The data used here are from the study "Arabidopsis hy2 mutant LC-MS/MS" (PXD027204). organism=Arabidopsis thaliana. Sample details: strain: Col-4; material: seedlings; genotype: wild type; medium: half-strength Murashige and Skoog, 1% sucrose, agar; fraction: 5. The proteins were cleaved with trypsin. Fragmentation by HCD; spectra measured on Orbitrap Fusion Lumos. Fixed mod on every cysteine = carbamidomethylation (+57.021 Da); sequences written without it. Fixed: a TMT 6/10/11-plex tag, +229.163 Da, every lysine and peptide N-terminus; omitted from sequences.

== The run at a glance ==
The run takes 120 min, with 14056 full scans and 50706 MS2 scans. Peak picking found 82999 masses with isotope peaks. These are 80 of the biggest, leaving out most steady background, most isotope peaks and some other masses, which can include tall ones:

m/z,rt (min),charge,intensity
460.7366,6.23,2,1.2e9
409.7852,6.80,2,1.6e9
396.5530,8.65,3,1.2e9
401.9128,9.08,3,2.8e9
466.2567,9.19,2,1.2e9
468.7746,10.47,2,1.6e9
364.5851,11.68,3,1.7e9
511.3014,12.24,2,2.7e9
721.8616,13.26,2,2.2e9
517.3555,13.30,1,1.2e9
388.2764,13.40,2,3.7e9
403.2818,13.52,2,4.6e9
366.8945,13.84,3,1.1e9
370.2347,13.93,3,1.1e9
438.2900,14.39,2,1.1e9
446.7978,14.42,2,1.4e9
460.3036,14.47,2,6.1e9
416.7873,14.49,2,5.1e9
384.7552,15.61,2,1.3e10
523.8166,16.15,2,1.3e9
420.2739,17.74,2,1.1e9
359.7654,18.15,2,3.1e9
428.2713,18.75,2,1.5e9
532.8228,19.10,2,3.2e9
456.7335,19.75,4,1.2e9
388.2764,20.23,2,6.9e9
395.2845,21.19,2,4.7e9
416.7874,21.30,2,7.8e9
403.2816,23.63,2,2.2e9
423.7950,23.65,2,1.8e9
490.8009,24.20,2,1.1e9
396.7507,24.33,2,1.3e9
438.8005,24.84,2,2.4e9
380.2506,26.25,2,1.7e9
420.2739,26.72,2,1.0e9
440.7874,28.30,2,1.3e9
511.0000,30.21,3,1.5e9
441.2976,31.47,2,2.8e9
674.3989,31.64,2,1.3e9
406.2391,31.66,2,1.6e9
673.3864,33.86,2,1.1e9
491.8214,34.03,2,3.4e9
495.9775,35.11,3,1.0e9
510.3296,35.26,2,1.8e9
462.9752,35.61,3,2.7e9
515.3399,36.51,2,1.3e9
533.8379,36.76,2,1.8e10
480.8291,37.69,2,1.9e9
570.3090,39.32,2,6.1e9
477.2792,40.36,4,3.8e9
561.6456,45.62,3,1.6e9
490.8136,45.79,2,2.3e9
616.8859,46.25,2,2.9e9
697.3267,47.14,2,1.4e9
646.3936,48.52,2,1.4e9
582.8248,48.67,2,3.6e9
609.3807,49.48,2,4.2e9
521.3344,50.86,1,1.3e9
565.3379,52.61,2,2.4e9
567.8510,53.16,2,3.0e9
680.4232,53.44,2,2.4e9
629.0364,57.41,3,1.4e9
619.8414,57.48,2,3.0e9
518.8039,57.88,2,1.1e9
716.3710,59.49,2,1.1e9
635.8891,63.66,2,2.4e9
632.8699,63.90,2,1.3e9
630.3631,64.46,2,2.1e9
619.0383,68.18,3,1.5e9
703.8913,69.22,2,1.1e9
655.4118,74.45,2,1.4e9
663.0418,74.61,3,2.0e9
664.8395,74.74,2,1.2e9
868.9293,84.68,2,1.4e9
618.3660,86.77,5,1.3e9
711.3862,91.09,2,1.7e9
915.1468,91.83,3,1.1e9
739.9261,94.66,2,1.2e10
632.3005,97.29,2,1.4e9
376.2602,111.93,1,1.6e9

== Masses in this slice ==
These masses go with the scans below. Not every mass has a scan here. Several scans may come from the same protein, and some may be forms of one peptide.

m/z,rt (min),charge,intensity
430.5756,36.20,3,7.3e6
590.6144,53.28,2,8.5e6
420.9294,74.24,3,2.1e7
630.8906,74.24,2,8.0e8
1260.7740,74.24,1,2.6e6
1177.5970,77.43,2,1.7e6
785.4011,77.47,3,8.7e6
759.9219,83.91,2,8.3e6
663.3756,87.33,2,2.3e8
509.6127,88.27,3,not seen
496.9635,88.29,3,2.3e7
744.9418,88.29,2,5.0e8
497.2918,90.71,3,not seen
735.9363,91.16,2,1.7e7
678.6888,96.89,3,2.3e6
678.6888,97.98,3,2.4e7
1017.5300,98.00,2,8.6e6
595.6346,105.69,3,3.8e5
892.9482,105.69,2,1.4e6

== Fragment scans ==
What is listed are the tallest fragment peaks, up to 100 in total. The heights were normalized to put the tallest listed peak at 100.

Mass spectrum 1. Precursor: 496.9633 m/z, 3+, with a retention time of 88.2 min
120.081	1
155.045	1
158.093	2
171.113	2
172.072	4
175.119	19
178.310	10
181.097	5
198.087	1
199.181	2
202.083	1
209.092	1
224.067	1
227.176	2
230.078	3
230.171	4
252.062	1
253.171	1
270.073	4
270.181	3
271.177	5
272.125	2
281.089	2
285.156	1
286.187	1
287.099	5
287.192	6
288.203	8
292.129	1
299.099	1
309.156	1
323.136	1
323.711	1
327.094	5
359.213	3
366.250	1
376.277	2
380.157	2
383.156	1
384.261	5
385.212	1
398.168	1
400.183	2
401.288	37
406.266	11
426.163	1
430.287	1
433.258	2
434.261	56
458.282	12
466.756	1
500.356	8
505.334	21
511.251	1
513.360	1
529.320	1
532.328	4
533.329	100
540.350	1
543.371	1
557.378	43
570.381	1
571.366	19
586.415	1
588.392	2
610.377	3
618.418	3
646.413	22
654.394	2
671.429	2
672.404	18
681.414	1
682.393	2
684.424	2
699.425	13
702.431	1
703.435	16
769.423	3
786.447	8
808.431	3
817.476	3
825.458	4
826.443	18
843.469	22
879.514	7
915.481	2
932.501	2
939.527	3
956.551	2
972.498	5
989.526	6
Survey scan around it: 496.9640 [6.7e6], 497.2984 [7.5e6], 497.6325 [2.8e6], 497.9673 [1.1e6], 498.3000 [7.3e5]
Possible identities:
1) GFVLGNDGVLLR | 99%
What each peak is: 175.119 = y_1, 288.203 = y_2, 401.288 = y_3, 500.356 = y_4, 557.378 = y_5, 672.404 = y_6, 786.447 = y_7, 843.469 = y_8, 956.551 = y_9, 287.192 = b_1, 434.261 = b_2, 533.329 = b_3, 646.413 = b_4, 703.435 = b_5, 817.476 = b_6, 932.501 = b_7, 989.526 = b_8, 158.093 = y_1-NH3, 271.177 = y_2-NH3, 384.261 = y_3-NH3, 540.350 = y_5-NH3, 654.394 = y_6-H2O, 769.423 = y_7-NH3, 385.212 = y_7-NH3²⁺, 825.458 = y_8-H2O, 826.443 = y_8-NH3, 939.527 = y_9-NH3, 915.481 = b_7-NH3, 972.498 = b_8-NH3, 406.266 = a_2, 505.334 = a_3, 618.418 = a_4, 171.113 = int LG, 172.072 = int GN, 199.181 = int LL-CO, 202.083 = int ND-CO, 227.176 = int LL, 230.078 = int ND, 270.181 = int VLG, 272.125 = int DGV, 285.156 = int LGN, 287.099 = int GND, 400.183 = int LGND, 120.081 = imm(F), 230.171 = whole tag

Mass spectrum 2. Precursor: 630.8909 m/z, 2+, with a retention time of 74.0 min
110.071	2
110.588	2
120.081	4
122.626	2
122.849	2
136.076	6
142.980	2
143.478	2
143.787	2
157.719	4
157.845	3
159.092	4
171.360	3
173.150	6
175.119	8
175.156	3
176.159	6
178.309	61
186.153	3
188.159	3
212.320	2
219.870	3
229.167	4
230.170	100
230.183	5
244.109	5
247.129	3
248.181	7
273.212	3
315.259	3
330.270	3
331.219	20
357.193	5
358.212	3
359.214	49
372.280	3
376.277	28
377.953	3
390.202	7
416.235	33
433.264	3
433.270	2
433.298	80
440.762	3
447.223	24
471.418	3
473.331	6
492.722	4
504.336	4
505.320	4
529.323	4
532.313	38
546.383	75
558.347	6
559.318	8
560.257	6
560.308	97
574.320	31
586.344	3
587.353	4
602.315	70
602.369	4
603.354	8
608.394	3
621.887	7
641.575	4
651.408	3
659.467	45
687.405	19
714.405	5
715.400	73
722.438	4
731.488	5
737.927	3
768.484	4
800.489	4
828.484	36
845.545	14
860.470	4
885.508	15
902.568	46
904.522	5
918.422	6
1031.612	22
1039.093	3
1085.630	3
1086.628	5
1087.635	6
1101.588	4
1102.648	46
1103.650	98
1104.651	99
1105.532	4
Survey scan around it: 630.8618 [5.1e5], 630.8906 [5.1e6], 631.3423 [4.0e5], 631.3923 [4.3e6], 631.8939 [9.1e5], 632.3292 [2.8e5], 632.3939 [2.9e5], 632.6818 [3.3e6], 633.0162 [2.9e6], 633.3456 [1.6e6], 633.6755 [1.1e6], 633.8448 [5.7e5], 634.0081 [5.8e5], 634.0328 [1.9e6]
Possible identities:
1) EGWIIGK | 99%
What each peak is: 376.277 = y_1, 433.298 = y_2, 546.383 = y_3, 659.467 = y_4, 845.545 = y_5, 902.568 = y_6, 359.214 = b_1, 416.235 = b_2, 602.315 = b_3, 715.400 = b_4, 828.484 = b_5, 885.508 = b_6, 331.219 = a_1, 574.320 = a_3, 687.405 = a_4, 800.489 = a_5, 621.887 = prec-H2O²⁺, 244.109 = int GW, 357.193 = int GWI, 159.092 = imm(W), 230.170 = whole tag

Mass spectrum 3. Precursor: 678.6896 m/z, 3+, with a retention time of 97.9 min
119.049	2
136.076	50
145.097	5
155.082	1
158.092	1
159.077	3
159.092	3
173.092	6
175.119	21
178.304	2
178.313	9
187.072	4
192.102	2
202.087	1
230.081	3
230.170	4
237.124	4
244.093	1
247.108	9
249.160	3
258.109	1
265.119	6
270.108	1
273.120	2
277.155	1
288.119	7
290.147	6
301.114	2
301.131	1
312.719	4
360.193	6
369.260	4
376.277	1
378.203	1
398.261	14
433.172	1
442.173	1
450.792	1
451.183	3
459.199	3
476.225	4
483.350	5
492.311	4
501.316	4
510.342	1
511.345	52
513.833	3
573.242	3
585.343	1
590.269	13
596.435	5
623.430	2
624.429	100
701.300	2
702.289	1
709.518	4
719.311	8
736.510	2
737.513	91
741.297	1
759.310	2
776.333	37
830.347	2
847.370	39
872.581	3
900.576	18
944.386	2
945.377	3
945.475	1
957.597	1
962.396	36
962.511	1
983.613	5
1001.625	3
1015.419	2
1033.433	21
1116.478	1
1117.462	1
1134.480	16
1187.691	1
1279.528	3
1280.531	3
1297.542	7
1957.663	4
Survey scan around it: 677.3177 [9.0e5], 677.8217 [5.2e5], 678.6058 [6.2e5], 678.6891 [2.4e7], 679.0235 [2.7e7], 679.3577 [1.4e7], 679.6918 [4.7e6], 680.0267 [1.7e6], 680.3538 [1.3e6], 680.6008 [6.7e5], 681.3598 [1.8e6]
Possible identities:
1) PAILLYTADAGENWDR | 99%
What each peak is: 175.119 = y_1, 290.147 = y_2, 476.225 = y_3, 590.269 = y_4, 719.311 = y_5, 776.333 = y_6, 847.370 = y_7, 962.396 = y_8, 1033.433 = y_9, 1134.480 = y_10, 1297.542 = y_11, 398.261 = b_2, 511.345 = b_3, 624.429 = b_4, 737.513 = b_5, 900.576 = b_6, 1001.625 = b_7, 1187.691 = b_9, 158.092 = y_1-NH3, 273.120 = y_2-NH3, 459.199 = y_3-NH3, 573.242 = y_4-NH3, 701.300 = y_5-H2O, 702.289 = y_5-NH3, 759.310 = y_6-NH3, 830.347 = y_7-NH3, 944.386 = y_8-H2O, 945.377 = y_8-NH3, 1015.419 = y_9-H2O, 1116.478 = y_10-H2O, 1117.462 = y_10-NH3, 1279.528 = y_11-H2O, 983.613 = b_7-H2O, 483.350 = a_3, 596.435 = a_4, 709.518 = a_5, 872.581 = a_6, 145.097 = int TA-CO, 155.082 = int TA-H2O, 159.077 = int AD-CO, 173.092 = int TA, 187.072 = int AD, 237.124 = int YT-CO, 244.093 = int EN, 247.108 = int YT-H2O, 249.160 = int LY-CO, 258.109 = int ADA, 265.119 = int YT, 270.108 = int TAD-H2O, 277.155 = int LY, 288.119 = int TAD, 301.114 = int GEN, 301.131 = int NW, 360.193 = int LYT-H2O, 378.203 = int LYT, 451.183 = int YTAD, 136.076 = imm(Y), 159.092 = imm(W), 230.170 = whole tag, 1280.531 = y_11-H2O isotope

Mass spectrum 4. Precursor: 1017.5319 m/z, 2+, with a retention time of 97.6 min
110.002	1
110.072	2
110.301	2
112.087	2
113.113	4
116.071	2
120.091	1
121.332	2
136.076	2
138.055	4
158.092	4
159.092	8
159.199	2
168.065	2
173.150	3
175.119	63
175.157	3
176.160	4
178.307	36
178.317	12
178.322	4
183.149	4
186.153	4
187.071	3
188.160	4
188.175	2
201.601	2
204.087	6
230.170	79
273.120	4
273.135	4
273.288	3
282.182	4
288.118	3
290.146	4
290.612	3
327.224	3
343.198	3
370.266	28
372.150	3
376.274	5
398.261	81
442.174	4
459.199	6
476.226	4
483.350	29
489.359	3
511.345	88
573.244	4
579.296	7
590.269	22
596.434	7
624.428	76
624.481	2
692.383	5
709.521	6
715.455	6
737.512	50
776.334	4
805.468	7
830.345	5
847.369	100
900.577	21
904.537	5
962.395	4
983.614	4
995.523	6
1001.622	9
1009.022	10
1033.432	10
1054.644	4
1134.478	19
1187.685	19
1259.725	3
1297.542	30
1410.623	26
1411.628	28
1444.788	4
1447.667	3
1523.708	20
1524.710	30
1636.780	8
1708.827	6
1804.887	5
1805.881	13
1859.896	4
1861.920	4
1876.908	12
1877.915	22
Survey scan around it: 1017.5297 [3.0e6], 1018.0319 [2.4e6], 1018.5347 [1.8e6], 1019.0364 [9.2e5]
Same neutral mass as scan 3, in a different charge state and at about the same time. The peaks in common include that scan's y_3, y_4, y_6, y_7, y_8, y_9, y_10 and y_11.
Possible identities:
1) PAILLYTADAGENWDR | 99%
What each peak is: 175.119 = y_1, 290.146 = y_2, 476.226 = y_3, 590.269 = y_4, 776.334 = y_6, 847.369 = y_7, 962.395 = y_8, 1033.432 = y_9, 1134.478 = y_10, 1297.542 = y_11, 1410.623 = y_12, 1523.708 = y_13, 327.224 = b_1, 398.261 = b_2, 511.345 = b_3, 624.428 = b_4, 737.512 = b_5, 900.577 = b_6, 1001.622 = b_7, 1187.685 = b_9, 1444.788 = b_12, 158.092 = y_1-NH3, 273.120 = y_2-NH3, 459.199 = y_3-NH3, 573.244 = y_4-NH3, 830.345 = y_7-NH3, 983.614 = b_7-H2O, 1054.644 = b_8-H2O, 370.266 = a_2, 483.350 = a_3, 596.434 = a_4, 709.521 = a_5, 1009.022 = prec-NH3²⁺, 187.071 = int AD, 288.118 = int TAD, 372.150 = int AGEN, 112.087 = imm(R-NH3), 136.076 = imm(Y), 159.092 = imm(W), 230.170 = whole tag, 1411.628 = y_12 isotope, 1524.710 = y_13 isotope

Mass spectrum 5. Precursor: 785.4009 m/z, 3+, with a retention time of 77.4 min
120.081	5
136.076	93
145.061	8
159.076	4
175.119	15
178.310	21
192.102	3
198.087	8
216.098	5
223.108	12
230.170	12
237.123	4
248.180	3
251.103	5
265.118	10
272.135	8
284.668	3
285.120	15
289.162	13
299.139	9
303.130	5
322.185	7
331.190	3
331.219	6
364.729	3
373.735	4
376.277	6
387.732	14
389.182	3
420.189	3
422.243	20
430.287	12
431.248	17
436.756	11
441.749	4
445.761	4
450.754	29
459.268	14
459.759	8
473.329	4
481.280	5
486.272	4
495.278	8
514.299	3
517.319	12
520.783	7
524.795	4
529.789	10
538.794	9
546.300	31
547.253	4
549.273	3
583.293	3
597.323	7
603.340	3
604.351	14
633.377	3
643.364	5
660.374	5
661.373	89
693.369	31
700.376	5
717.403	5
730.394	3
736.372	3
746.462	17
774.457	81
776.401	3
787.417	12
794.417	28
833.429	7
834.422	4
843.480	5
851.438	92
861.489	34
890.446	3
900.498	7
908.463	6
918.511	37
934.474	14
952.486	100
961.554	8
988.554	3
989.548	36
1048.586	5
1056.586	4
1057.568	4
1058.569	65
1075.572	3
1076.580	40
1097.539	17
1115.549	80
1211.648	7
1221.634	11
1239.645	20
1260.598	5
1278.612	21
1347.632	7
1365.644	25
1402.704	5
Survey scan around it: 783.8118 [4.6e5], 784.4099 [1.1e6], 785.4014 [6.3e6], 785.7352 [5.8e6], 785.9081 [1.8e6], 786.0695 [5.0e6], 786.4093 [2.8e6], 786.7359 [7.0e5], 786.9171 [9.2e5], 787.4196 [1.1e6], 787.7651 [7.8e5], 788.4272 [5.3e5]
Possible identities:
1) TVSSGISGASYYTGTFSAVNR | 99%
What each peak is: 175.119 = y_1, 289.162 = y_2, 459.268 = y_4, 546.300 = y_5, 693.369 = y_6, 794.417 = y_7, 851.438 = y_8, 952.486 = y_9, 1115.549 = y_10, 1278.612 = y_11, 1365.644 = y_12, 331.219 = b_1, 430.287 = b_2, 517.319 = b_3, 604.351 = b_4, 661.373 = b_5, 774.457 = b_6, 861.489 = b_7, 918.511 = b_8, 989.548 = b_9, 1076.580 = b_10, 1239.645 = b_11, 1402.704 = b_12, 272.135 = y_2-NH3, 776.401 = y_7-H2O, 833.429 = y_8-H2O, 934.474 = y_9-H2O, 1097.539 = y_10-H2O, 549.273 = y_10-H2O²⁺, 1260.598 = y_11-H2O, 1347.632 = y_12-H2O, 643.364 = b_5-H2O, 843.480 = b_7-H2O, 900.498 = b_8-H2O, 1058.569 = b_10-H2O, 1221.634 = b_11-H2O, 633.377 = a_5, 746.462 = a_6, 961.554 = a_9, 1048.586 = a_10, 1211.648 = a_11, 145.061 = int SG, 159.076 = int AS, 198.087 = int SGA-H2O, 216.098 = int SGA, 223.108 = int SY-CO, 237.123 = int YT-CO, 251.103 = int SY, 265.118 = int YT, 303.130 = int SGAS, 120.081 = imm(F), 136.076 = imm(Y), 230.170 = whole tag

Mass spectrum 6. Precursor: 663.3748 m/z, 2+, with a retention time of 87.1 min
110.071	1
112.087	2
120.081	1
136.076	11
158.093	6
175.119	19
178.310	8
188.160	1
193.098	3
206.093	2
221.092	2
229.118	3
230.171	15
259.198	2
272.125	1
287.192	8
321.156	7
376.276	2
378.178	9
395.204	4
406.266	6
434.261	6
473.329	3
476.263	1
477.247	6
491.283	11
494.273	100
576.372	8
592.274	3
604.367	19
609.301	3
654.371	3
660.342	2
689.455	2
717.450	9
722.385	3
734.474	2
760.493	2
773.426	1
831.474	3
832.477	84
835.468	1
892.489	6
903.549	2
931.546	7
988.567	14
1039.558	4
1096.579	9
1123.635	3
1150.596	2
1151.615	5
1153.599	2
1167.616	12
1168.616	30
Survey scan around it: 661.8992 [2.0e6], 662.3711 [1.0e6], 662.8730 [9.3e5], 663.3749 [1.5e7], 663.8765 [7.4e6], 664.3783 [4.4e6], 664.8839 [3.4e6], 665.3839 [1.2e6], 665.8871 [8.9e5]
Possible identities:
1) GFGILDVGYR | 99%
What each peak is: 175.119 = y_1, 395.204 = y_3, 494.273 = y_4, 609.301 = y_5, 722.385 = y_6, 835.468 = y_7, 892.489 = y_8, 1039.558 = y_9, 287.192 = b_1, 434.261 = b_2, 491.283 = b_3, 604.367 = b_4, 717.450 = b_5, 832.477 = b_6, 931.546 = b_7, 988.567 = b_8, 158.093 = y_1-NH3, 321.156 = y_2-NH3, 378.178 = y_3-NH3, 476.263 = y_4-H2O, 477.247 = y_4-NH3, 592.274 = y_5-NH3, 259.198 = a_1, 406.266 = a_2, 576.372 = a_4, 689.455 = a_5, 903.549 = a_7, 654.371 = prec-H2O²⁺, 193.098 = int GY-CO, 221.092 = int GY, 229.118 = int LD, 272.125 = int DVG, 112.087 = imm(R-NH3), 120.081 = imm(F), 136.076 = imm(Y), 230.171 = whole tag

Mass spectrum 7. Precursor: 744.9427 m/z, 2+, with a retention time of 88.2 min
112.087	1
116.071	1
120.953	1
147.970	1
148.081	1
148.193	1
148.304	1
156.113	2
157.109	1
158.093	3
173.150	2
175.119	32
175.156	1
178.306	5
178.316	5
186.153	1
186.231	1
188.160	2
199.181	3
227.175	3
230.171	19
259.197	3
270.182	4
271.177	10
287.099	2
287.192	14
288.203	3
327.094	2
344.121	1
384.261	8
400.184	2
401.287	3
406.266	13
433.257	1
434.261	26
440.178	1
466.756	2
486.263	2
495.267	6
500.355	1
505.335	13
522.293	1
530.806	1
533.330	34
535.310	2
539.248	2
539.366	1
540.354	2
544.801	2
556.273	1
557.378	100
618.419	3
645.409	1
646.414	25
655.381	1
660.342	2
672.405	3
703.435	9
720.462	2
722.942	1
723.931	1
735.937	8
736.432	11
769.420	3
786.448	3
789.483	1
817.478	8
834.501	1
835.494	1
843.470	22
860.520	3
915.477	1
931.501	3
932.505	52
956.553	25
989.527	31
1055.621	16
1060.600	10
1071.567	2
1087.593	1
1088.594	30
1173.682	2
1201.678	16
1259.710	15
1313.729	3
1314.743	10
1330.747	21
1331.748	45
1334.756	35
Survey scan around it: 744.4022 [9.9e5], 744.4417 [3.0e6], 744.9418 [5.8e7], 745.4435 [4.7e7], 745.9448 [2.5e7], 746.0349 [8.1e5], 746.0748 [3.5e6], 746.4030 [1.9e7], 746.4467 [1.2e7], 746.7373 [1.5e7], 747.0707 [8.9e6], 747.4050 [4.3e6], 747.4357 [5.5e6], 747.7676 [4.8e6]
Same neutral mass as scan 1, at another charge and at about the same time. Shared peaks include that scan's y_2, y_3, y_4, y_5, y_6, y_7, y_8 and y_9.
Possible identities:
1) GFVLGNDGVLLR | 99%
What each peak is: 175.119 = y_1, 288.203 = y_2, 401.287 = y_3, 500.355 = y_4, 557.378 = y_5, 672.405 = y_6, 786.448 = y_7, 843.470 = y_8, 956.553 = y_9, 1055.621 = y_10, 287.192 = b_1, 434.261 = b_2, 533.330 = b_3, 646.414 = b_4, 703.435 = b_5, 817.478 = b_6, 932.505 = b_7, 989.527 = b_8, 1088.594 = b_9, 1201.678 = b_10, 157.109 = y_1-H2O, 158.093 = y_1-NH3, 271.177 = y_2-NH3, 384.261 = y_3-NH3, 540.354 = y_5-NH3, 655.381 = y_6-NH3, 769.420 = y_7-NH3, 915.477 = b_7-NH3, 1071.567 = b_9-NH3, 259.197 = a_1, 406.266 = a_2, 505.335 = a_3, 618.419 = a_4, 789.483 = a_6, 1060.600 = a_9, 1173.682 = a_10, 735.937 = prec-H2O²⁺, 736.432 = prec-NH3²⁺, 199.181 = int LL-CO, 227.175 = int LL, 270.182 = int VLG, 287.099 = int GND, 344.121 = int GNDG, 400.184 = int LGND, 112.087 = imm(R-NH3), 230.171 = whole tag

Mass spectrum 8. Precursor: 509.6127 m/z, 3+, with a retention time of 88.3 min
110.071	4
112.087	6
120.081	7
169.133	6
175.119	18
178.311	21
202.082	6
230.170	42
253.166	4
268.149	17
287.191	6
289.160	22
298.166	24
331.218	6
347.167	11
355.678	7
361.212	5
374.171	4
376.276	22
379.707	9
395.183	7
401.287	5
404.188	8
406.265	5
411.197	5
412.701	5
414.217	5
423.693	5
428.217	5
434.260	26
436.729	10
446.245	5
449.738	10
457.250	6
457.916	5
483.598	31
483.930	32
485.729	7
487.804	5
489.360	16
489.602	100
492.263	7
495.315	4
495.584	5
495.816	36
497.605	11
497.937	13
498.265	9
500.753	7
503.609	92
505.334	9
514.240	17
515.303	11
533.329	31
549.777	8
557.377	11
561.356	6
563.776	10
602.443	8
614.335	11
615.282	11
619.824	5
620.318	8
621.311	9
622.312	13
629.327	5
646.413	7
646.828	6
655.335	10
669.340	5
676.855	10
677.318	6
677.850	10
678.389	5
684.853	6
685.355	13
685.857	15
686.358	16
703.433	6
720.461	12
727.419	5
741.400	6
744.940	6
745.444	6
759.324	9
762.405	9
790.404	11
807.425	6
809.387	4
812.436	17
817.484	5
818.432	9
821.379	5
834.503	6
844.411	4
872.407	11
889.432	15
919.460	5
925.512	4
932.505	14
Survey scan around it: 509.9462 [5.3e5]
Against scan 7, this peptide measures about 37.95 Da heavier. Recurring here: scan 7's b_2, b_3, b_4, b_5, b_6, y_1, y_3 and y_5.
Possible identities:
1) GFVLGNDGVLLR, carrying a calcium ion in place of two protons (+37.947 Da) at an undetermined site | 90%
What each peak is: 175.119 = y_1, 401.287 = y_3, 557.377 = y_5, 355.678 = y_6²⁺, 412.701 = y_7²⁺, 414.217 = y_11³⁺, 287.191 = b_1, 434.260 = b_2, 533.329 = b_3, 646.413 = b_4, 703.433 = b_5, 817.484 = b_6, 347.167 = y_6-NH3²⁺, 404.188 = y_7-NH3²⁺, 406.265 = a_2, 505.334 = a_3, 503.609 = prec-H2O³⁺, 112.087 = imm(R-NH3), 120.081 = imm(F), 230.170 = whole tag

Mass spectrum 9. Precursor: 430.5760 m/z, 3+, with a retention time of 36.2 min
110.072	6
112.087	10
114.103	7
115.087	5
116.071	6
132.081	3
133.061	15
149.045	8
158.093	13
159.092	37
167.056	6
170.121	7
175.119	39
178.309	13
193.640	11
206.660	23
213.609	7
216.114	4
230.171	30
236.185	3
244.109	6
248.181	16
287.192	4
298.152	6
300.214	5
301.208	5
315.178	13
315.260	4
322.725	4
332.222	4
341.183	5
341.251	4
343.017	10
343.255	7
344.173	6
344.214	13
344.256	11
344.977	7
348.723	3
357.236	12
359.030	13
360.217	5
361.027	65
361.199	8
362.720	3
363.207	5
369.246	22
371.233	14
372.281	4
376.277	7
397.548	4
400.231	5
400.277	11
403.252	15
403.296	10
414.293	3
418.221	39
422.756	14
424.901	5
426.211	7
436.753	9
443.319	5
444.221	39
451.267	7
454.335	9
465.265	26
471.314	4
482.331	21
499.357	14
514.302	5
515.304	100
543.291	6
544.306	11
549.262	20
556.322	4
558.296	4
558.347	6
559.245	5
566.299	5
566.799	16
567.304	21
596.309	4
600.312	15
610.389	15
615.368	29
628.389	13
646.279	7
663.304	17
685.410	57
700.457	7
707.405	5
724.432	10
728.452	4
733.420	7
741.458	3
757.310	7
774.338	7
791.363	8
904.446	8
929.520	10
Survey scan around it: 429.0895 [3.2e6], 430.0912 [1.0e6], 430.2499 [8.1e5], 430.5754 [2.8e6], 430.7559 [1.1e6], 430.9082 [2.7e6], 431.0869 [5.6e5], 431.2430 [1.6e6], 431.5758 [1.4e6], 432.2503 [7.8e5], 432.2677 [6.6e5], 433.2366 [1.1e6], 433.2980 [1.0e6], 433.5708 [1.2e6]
Possible identities:
1) RIQNMGWR | 99%
What each peak is: 175.119 = y_1, 361.199 = y_2, 418.221 = y_3, 549.262 = y_4, 663.304 = y_5, 791.363 = y_6, 904.446 = y_7, 193.640 = b_1²⁺, 499.357 = b_2, 741.458 = b_4, 371.233 = b_4²⁺, 436.753 = b_5²⁺, 929.520 = b_6, 465.265 = b_6²⁺, 158.093 = y_1-NH3, 344.173 = y_2-NH3, 646.279 = y_5-NH3, 774.338 = y_6-NH3, 482.331 = b_2-NH3, 610.389 = b_3-NH3, 724.432 = b_4-NH3, 362.720 = b_4-NH3²⁺, 424.901 = prec-NH3³⁺, 112.087 = imm(R-NH3), 159.092 = imm(W), 230.171 = whole tag

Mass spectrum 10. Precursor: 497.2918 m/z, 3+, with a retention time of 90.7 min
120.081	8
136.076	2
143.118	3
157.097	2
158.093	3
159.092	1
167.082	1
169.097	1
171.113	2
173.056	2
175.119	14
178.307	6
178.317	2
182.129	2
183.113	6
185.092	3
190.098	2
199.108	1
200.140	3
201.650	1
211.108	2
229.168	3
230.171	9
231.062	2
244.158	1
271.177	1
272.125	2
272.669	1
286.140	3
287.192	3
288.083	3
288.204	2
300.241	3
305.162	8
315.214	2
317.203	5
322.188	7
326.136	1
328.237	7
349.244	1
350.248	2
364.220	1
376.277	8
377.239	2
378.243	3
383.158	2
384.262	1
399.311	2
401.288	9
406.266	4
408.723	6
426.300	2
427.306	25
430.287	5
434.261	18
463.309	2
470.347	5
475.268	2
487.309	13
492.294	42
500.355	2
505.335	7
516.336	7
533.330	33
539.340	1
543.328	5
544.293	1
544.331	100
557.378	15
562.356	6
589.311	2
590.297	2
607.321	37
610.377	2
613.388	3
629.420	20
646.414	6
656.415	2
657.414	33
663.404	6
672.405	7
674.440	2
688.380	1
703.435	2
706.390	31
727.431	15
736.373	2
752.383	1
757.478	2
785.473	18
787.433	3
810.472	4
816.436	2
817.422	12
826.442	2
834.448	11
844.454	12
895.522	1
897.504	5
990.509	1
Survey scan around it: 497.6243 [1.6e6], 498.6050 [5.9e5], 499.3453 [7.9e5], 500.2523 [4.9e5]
Relative to scan 7, this peptide measures about 0.98 Da heavier. Shared peaks include that scan's b_4, b_5, y_1, y_2, y_3, y_4, y_5 and y_6. Moved by the same mass: scan 7's b_8 to 990.509, y_7 to 787.433, y_8 to 844.454.
Possible identities:
1) GFVLGN[Deamidated]DGVLLR | 99%
What each peak is: 175.119 = y_1, 288.204 = y_2, 401.288 = y_3, 500.355 = y_4, 557.378 = y_5, 672.405 = y_6, 787.433 = y_7, 844.454 = y_8, 287.192 = b_1, 434.261 = b_2, 533.330 = b_3, 646.414 = b_4, 703.435 = b_5, 990.509 = b_8, 158.093 = y_1-NH3, 271.177 = y_2-NH3, 384.262 = y_3-NH3, 826.442 = y_8-H2O, 406.266 = a_2, 505.335 = a_3, 272.125 = int DGV, 286.140 = int LGN[Deamidated], 288.083 = int GN[Deamidated]D, 120.081 = imm(F), 230.171 = whole tag

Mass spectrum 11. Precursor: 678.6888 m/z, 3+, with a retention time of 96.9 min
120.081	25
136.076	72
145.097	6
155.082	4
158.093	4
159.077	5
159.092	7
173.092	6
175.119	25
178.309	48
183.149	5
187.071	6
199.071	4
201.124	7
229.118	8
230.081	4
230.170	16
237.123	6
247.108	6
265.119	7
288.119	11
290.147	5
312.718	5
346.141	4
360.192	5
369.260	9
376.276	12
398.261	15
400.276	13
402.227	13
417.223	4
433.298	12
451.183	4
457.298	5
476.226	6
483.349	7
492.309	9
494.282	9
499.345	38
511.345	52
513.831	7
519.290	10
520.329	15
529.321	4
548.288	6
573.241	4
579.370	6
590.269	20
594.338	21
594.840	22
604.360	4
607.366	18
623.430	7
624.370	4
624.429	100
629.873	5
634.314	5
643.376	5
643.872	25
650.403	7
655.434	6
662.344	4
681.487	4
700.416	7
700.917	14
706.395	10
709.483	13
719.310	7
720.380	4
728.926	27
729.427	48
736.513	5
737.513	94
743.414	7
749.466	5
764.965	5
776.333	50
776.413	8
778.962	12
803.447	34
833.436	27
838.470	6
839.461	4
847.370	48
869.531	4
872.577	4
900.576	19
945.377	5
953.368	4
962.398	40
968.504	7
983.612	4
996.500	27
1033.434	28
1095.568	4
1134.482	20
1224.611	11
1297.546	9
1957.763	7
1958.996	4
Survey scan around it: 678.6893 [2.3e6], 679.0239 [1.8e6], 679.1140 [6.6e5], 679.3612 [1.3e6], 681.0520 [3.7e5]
Same precursor as scan 3. Recurring here: that scan's y_4, y_5, y_6, y_7, y_8, y_9, y_10 and y_11.
Possible identities:
1) PAILLYTADAGENWDR | 99%
What each peak is: 175.119 = y_1, 290.147 = y_2, 476.226 = y_3, 590.269 = y_4, 719.310 = y_5, 776.333 = y_6, 847.370 = y_7, 962.398 = y_8, 1033.434 = y_9, 1134.482 = y_10, 1297.546 = y_11, 398.261 = b_2, 511.345 = b_3, 624.429 = b_4, 737.513 = b_5, 900.576 = b_6, 158.093 = y_1-NH3, 573.241 = y_4-NH3, 945.377 = y_8-NH3, 983.612 = b_7-H2O, 483.349 = a_3, 872.577 = a_6, 145.097 = int TA-CO, 155.082 = int TA-H2O, 159.077 = int AD-CO, 173.092 = int TA, 187.071 = int AD, 237.123 = int YT-CO, 247.108 = int YT-H2O, 265.119 = int YT, 288.119 = int TAD, 451.183 = int YTAD, 136.076 = imm(Y), 159.092 = imm(W), 230.170 = whole tag

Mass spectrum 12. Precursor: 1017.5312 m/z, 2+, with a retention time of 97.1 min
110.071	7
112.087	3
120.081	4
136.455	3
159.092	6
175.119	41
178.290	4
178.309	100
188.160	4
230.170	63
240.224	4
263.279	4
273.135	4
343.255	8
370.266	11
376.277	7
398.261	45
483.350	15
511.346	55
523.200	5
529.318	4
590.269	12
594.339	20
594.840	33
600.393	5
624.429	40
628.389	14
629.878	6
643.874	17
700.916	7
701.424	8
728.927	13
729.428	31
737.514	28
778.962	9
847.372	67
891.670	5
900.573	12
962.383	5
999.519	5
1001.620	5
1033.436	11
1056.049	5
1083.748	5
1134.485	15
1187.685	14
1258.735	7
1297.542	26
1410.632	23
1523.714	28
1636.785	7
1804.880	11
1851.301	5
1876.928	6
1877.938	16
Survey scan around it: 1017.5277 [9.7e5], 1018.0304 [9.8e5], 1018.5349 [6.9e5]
The same neutral mass as scan 3, at another charge. The peaks in common include scan 3's b_7, b_9, y_1, y_4, y_7, y_9, y_10 and y_11.
Possible identities:
1) PAILLYTADAGENWDR | 99%
What each peak is: 175.119 = y_1, 590.269 = y_4, 847.372 = y_7, 1033.436 = y_9, 1134.485 = y_10, 1297.542 = y_11, 1410.632 = y_12, 1523.714 = y_13, 1636.785 = y_14, 398.261 = b_2, 511.346 = b_3, 624.429 = b_4, 737.514 = b_5, 900.573 = b_6, 1001.620 = b_7, 1187.685 = b_9, 1258.735 = b_10, 370.266 = a_2, 483.350 = a_3, 112.087 = imm(R-NH3), 159.092 = imm(W), 230.170 = whole tag

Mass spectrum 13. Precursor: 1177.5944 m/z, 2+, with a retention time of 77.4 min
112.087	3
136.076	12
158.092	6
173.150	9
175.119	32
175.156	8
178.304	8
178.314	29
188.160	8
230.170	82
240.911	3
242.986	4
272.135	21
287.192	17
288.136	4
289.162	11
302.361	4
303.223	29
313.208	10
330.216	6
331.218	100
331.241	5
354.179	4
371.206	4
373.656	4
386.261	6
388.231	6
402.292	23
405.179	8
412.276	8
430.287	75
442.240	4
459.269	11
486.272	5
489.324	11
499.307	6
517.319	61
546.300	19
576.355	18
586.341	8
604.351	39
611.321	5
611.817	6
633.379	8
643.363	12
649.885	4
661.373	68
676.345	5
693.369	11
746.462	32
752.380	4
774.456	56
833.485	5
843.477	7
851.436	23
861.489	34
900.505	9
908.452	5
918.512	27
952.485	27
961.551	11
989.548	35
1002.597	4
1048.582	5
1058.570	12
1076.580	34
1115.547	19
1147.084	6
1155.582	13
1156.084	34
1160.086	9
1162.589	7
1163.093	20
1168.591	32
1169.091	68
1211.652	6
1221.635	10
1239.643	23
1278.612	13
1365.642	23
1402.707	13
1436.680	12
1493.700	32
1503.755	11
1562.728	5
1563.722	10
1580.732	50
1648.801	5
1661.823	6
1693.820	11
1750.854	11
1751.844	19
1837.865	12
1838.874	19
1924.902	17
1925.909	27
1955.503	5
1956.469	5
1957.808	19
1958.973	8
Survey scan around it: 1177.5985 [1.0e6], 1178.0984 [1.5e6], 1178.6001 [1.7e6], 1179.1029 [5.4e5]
The same neutral mass as scan 5, at another charge and at about the same time. Recurring here: scan 5's y_4, y_5, y_6, y_8, y_9, y_10, y_11 and y_12.
Possible identities:
1) TVSSGISGASYYTGTFSAVNR | 99%
What each peak is: 175.119 = y_1, 289.162 = y_2, 388.231 = y_3, 459.269 = y_4, 546.300 = y_5, 693.369 = y_6, 851.436 = y_8, 952.485 = y_9, 1115.547 = y_10, 1278.612 = y_11, 1365.642 = y_12, 1436.680 = y_13, 1493.700 = y_14, 1580.732 = y_15, 1693.820 = y_16, 1750.854 = y_17, 1837.865 = y_18, 1924.902 = y_19, 331.218 = b_1, 430.287 = b_2, 517.319 = b_3, 604.351 = b_4, 661.373 = b_5, 774.456 = b_6, 861.489 = b_7, 918.512 = b_8, 989.548 = b_9, 1076.580 = b_10, 1239.643 = b_11, 1402.707 = b_12, 1503.755 = b_13, 1661.823 = b_15, 158.092 = y_1-NH3, 272.135 = y_2-NH3, 371.206 = y_3-NH3, 442.240 = y_4-NH3, 676.345 = y_6-NH3, 1562.728 = y_15-H2O, 1563.722 = y_15-NH3, 412.276 = b_2-H2O, 499.307 = b_3-H2O, 586.341 = b_4-H2O, 643.363 = b_5-H2O, 843.477 = b_7-H2O, 900.505 = b_8-H2O, 1058.570 = b_10-H2O, 1221.635 = b_11-H2O, 303.223 = a_1, 402.292 = a_2, 489.324 = a_3, 576.355 = a_4, 633.379 = a_5, 746.462 = a_6, 961.551 = a_9, 1048.582 = a_10, 1211.652 = a_11, 1168.591 = prec-H2O²⁺, 1169.091 = prec-NH3²⁺, 112.087 = imm(R-NH3), 136.076 = imm(Y), 230.170 = whole tag, 1751.844 = y_17 isotope, 1838.874 = y_18 isotope, 1925.909 = y_19 isotope

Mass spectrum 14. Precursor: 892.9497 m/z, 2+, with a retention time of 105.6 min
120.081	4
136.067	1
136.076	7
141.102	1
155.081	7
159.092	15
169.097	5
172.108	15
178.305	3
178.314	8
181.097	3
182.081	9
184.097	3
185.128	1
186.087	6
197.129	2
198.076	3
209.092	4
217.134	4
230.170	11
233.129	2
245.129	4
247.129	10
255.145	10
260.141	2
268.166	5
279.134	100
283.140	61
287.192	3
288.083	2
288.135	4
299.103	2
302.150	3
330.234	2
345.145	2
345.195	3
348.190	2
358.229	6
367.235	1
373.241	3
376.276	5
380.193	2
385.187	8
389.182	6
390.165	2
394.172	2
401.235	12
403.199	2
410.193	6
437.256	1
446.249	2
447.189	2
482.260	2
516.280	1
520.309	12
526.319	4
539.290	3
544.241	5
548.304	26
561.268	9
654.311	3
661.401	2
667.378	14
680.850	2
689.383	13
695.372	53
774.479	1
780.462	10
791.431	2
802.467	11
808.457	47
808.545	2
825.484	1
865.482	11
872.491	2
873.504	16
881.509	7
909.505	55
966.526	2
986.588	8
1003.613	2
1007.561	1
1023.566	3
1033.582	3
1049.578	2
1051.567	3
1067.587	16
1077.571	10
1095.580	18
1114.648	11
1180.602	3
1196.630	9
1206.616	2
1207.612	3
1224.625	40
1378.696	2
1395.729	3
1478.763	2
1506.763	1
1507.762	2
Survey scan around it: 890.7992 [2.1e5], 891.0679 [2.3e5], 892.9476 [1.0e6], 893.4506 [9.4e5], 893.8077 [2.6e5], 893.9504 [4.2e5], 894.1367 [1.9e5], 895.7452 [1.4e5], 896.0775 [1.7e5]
Possible identities:
1) GNFFLTWEPGQPY | 99%
What each peak is: 182.081 = y_1, 279.134 = y_2, 561.268 = y_5, 287.192 = b_1, 401.235 = b_2, 548.304 = b_3, 695.372 = b_4, 808.457 = b_5, 909.505 = b_6, 1095.580 = b_7, 1224.625 = b_8, 1378.696 = b_10, 1506.763 = b_11, 389.182 = y_3-H2O, 390.165 = y_3-NH3, 447.189 = y_4-NH3, 544.241 = y_5-NH3, 791.431 = b_5-NH3, 1077.571 = b_7-H2O, 1206.616 = b_8-H2O, 373.241 = a_2, 520.309 = a_3, 667.378 = a_4, 780.462 = a_5, 881.509 = a_6, 1067.587 = a_7, 1196.630 = a_8, 1478.763 = a_11, 155.081 = int PG, 186.087 = int GQ, 260.141 = int TW-CO, 283.140 = int PGQ, 288.135 = int TW, 380.193 = int PGQP, 120.081 = imm(F), 136.076 = imm(Y), 159.092 = imm(W), 230.170 = whole tag, 1207.612 = b_8-H2O isotope, 1507.762 = b_11 isotope

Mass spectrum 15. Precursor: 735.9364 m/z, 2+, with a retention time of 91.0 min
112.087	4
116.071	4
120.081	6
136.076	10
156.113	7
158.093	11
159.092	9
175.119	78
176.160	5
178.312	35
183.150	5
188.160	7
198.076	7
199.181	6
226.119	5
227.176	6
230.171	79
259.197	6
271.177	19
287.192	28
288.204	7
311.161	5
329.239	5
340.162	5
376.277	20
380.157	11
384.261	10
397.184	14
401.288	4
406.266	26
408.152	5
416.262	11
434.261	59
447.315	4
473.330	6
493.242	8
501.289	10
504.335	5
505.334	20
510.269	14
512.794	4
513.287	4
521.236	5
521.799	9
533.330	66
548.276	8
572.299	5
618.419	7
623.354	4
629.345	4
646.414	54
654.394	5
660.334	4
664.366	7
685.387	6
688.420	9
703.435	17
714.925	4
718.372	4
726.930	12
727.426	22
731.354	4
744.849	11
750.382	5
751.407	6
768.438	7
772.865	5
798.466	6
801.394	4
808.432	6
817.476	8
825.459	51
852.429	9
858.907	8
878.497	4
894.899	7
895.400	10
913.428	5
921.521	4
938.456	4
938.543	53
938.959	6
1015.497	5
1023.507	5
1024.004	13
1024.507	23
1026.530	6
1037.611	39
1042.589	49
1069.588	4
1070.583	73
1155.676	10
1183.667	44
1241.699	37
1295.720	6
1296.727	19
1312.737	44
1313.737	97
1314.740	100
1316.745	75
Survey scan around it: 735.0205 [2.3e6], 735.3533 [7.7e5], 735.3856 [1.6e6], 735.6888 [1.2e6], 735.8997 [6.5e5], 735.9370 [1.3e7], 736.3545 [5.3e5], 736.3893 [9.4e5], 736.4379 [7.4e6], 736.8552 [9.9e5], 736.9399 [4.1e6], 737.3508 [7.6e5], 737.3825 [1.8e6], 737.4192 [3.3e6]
Against scan 1, the neutral mass is about 18.01 Da lighter. Shared peaks include that scan's b_2, b_3, b_4, b_5, b_6, y_1, y_2 and y_3. Shifted by that mass: that scan's y_6 to 654.394, y_7 to 768.438, y_8 to 825.459, y_9 to 938.543.
Possible identities:
1) GFVLGND[Dehydrated]GVLLR | 85%
What each peak is: 175.119 = y_1, 288.204 = y_2, 401.288 = y_3, 654.394 = y_6, 768.438 = y_7, 825.459 = y_8, 938.543 = y_9, 1037.611 = y_10, 287.192 = b_1, 434.261 = b_2, 533.330 = b_3, 646.414 = b_4, 703.435 = b_5, 817.476 = b_6, 1070.583 = b_9, 1183.667 = b_10, 158.093 = y_1-NH3, 271.177 = y_2-NH3, 384.261 = y_3-NH3, 751.407 = y_7-NH3, 808.432 = y_8-NH3, 921.521 = y_9-NH3, 259.197 = a_1, 406.266 = a_2, 505.334 = a_3, 618.419 = a_4, 1042.589 = a_9, 1155.676 = a_10, 726.930 = prec-H2O²⁺, 727.426 = prec-NH3²⁺, 199.181 = int LL-CO, 227.176 = int LL, 112.087 = imm(R-NH3), 120.081 = imm(F), 230.171 = whole tag

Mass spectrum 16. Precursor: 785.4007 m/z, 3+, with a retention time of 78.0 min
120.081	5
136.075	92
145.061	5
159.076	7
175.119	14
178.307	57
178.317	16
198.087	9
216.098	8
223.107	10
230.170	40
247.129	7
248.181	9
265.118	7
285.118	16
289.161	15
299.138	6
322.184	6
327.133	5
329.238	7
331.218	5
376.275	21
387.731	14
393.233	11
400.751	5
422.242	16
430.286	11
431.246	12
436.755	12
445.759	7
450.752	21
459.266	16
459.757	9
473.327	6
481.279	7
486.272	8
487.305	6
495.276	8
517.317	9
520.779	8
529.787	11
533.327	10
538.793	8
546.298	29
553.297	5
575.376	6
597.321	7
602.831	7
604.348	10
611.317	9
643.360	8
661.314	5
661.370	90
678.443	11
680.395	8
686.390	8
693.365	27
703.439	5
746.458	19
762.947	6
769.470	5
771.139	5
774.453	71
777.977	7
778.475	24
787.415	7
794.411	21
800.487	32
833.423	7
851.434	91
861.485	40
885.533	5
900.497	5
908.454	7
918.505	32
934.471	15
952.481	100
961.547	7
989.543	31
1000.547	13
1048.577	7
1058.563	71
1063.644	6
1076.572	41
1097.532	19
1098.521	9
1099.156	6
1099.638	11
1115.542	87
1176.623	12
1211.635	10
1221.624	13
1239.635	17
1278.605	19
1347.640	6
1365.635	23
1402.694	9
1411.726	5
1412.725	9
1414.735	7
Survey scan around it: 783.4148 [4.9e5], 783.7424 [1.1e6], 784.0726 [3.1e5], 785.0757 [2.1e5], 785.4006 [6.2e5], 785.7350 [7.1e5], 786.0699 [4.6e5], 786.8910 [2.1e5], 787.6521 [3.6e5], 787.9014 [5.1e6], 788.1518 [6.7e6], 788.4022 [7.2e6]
Same precursor as scan 5. Shared peaks include scan 5's y_5, y_6, y_7, y_8, y_9, y_10, y_11 and y_12.
Possible identities:
1) TVSSGISGASYYTGTFSAVNR | 99%
What each peak is: 175.119 = y_1, 289.161 = y_2, 459.266 = y_4, 546.298 = y_5, 693.365 = y_6, 794.411 = y_7, 851.434 = y_8, 952.481 = y_9, 1115.542 = y_10, 1278.605 = y_11, 1365.635 = y_12, 331.218 = b_1, 430.286 = b_2, 517.317 = b_3, 604.348 = b_4, 661.370 = b_5, 774.453 = b_6, 861.485 = b_7, 918.505 = b_8, 989.543 = b_9, 1076.572 = b_10, 1239.635 = b_11, 1402.694 = b_12, 833.423 = y_8-H2O, 934.471 = y_9-H2O, 1097.532 = y_10-H2O, 1098.521 = y_10-NH3, 643.360 = b_5-H2O, 900.497 = b_8-H2O, 1058.563 = b_10-H2O, 1221.624 = b_11-H2O, 746.458 = a_6, 961.547 = a_9, 1048.577 = a_10, 1211.635 = a_11, 145.061 = int SG, 159.076 = int AS, 198.087 = int SGA-H2O, 216.098 = int SGA, 265.118 = int YT, 299.138 = int YY-CO, 327.133 = int YY, 120.081 = imm(F), 136.075 = imm(Y), 230.170 = whole tag

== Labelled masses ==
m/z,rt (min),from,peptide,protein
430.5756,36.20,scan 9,RIQNMGWR,HCF136
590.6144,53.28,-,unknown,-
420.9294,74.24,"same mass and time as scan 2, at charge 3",EGWIIGK,HCF136
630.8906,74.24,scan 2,EGWIIGK,HCF136
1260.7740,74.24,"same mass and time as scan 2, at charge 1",EGWIIGK,HCF136
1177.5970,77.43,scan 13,TVSSGISGASYYTGTFSAVNR,HCF136
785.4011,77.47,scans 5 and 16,TVSSGISGASYYTGTFSAVNR,HCF136
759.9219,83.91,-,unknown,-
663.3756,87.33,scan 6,GFGILDVGYR,HCF136
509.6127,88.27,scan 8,"GFVLGNDGVLLR, carrying a calcium ion in place of two protons (+37.947 Da) at an undetermined site",HCF136
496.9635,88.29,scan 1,GFVLGNDGVLLR,HCF136
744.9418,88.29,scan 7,GFVLGNDGVLLR,HCF136
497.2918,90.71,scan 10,GFVLGN[Deamidated]DGVLLR,HCF136
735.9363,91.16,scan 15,GFVLGND[Dehydrated]GVLLR,HCF136
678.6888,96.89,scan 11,PAILLYTADAGENWDR,HCF136
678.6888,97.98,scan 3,PAILLYTADAGENWDR,HCF136
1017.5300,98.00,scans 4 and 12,PAILLYTADAGENWDR,HCF136
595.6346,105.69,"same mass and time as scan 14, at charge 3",GNFFLTWEPGQPY,HCF136
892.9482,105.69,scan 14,GNFFLTWEPGQPY,HCF136

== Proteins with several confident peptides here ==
- Scans 1, 2, 3, 4, 5, 6, 7, 8, 9, 10, 11, 12, 13, 14, 15 and 16: 7 peptides of Photosystem II stability/assembly factor HCF136, chloroplastic (HCF136, O82660). These scans cover residues 156-178, 234-254, 267-279, 290-297, 332-341 and 389-400 of its 403 residues.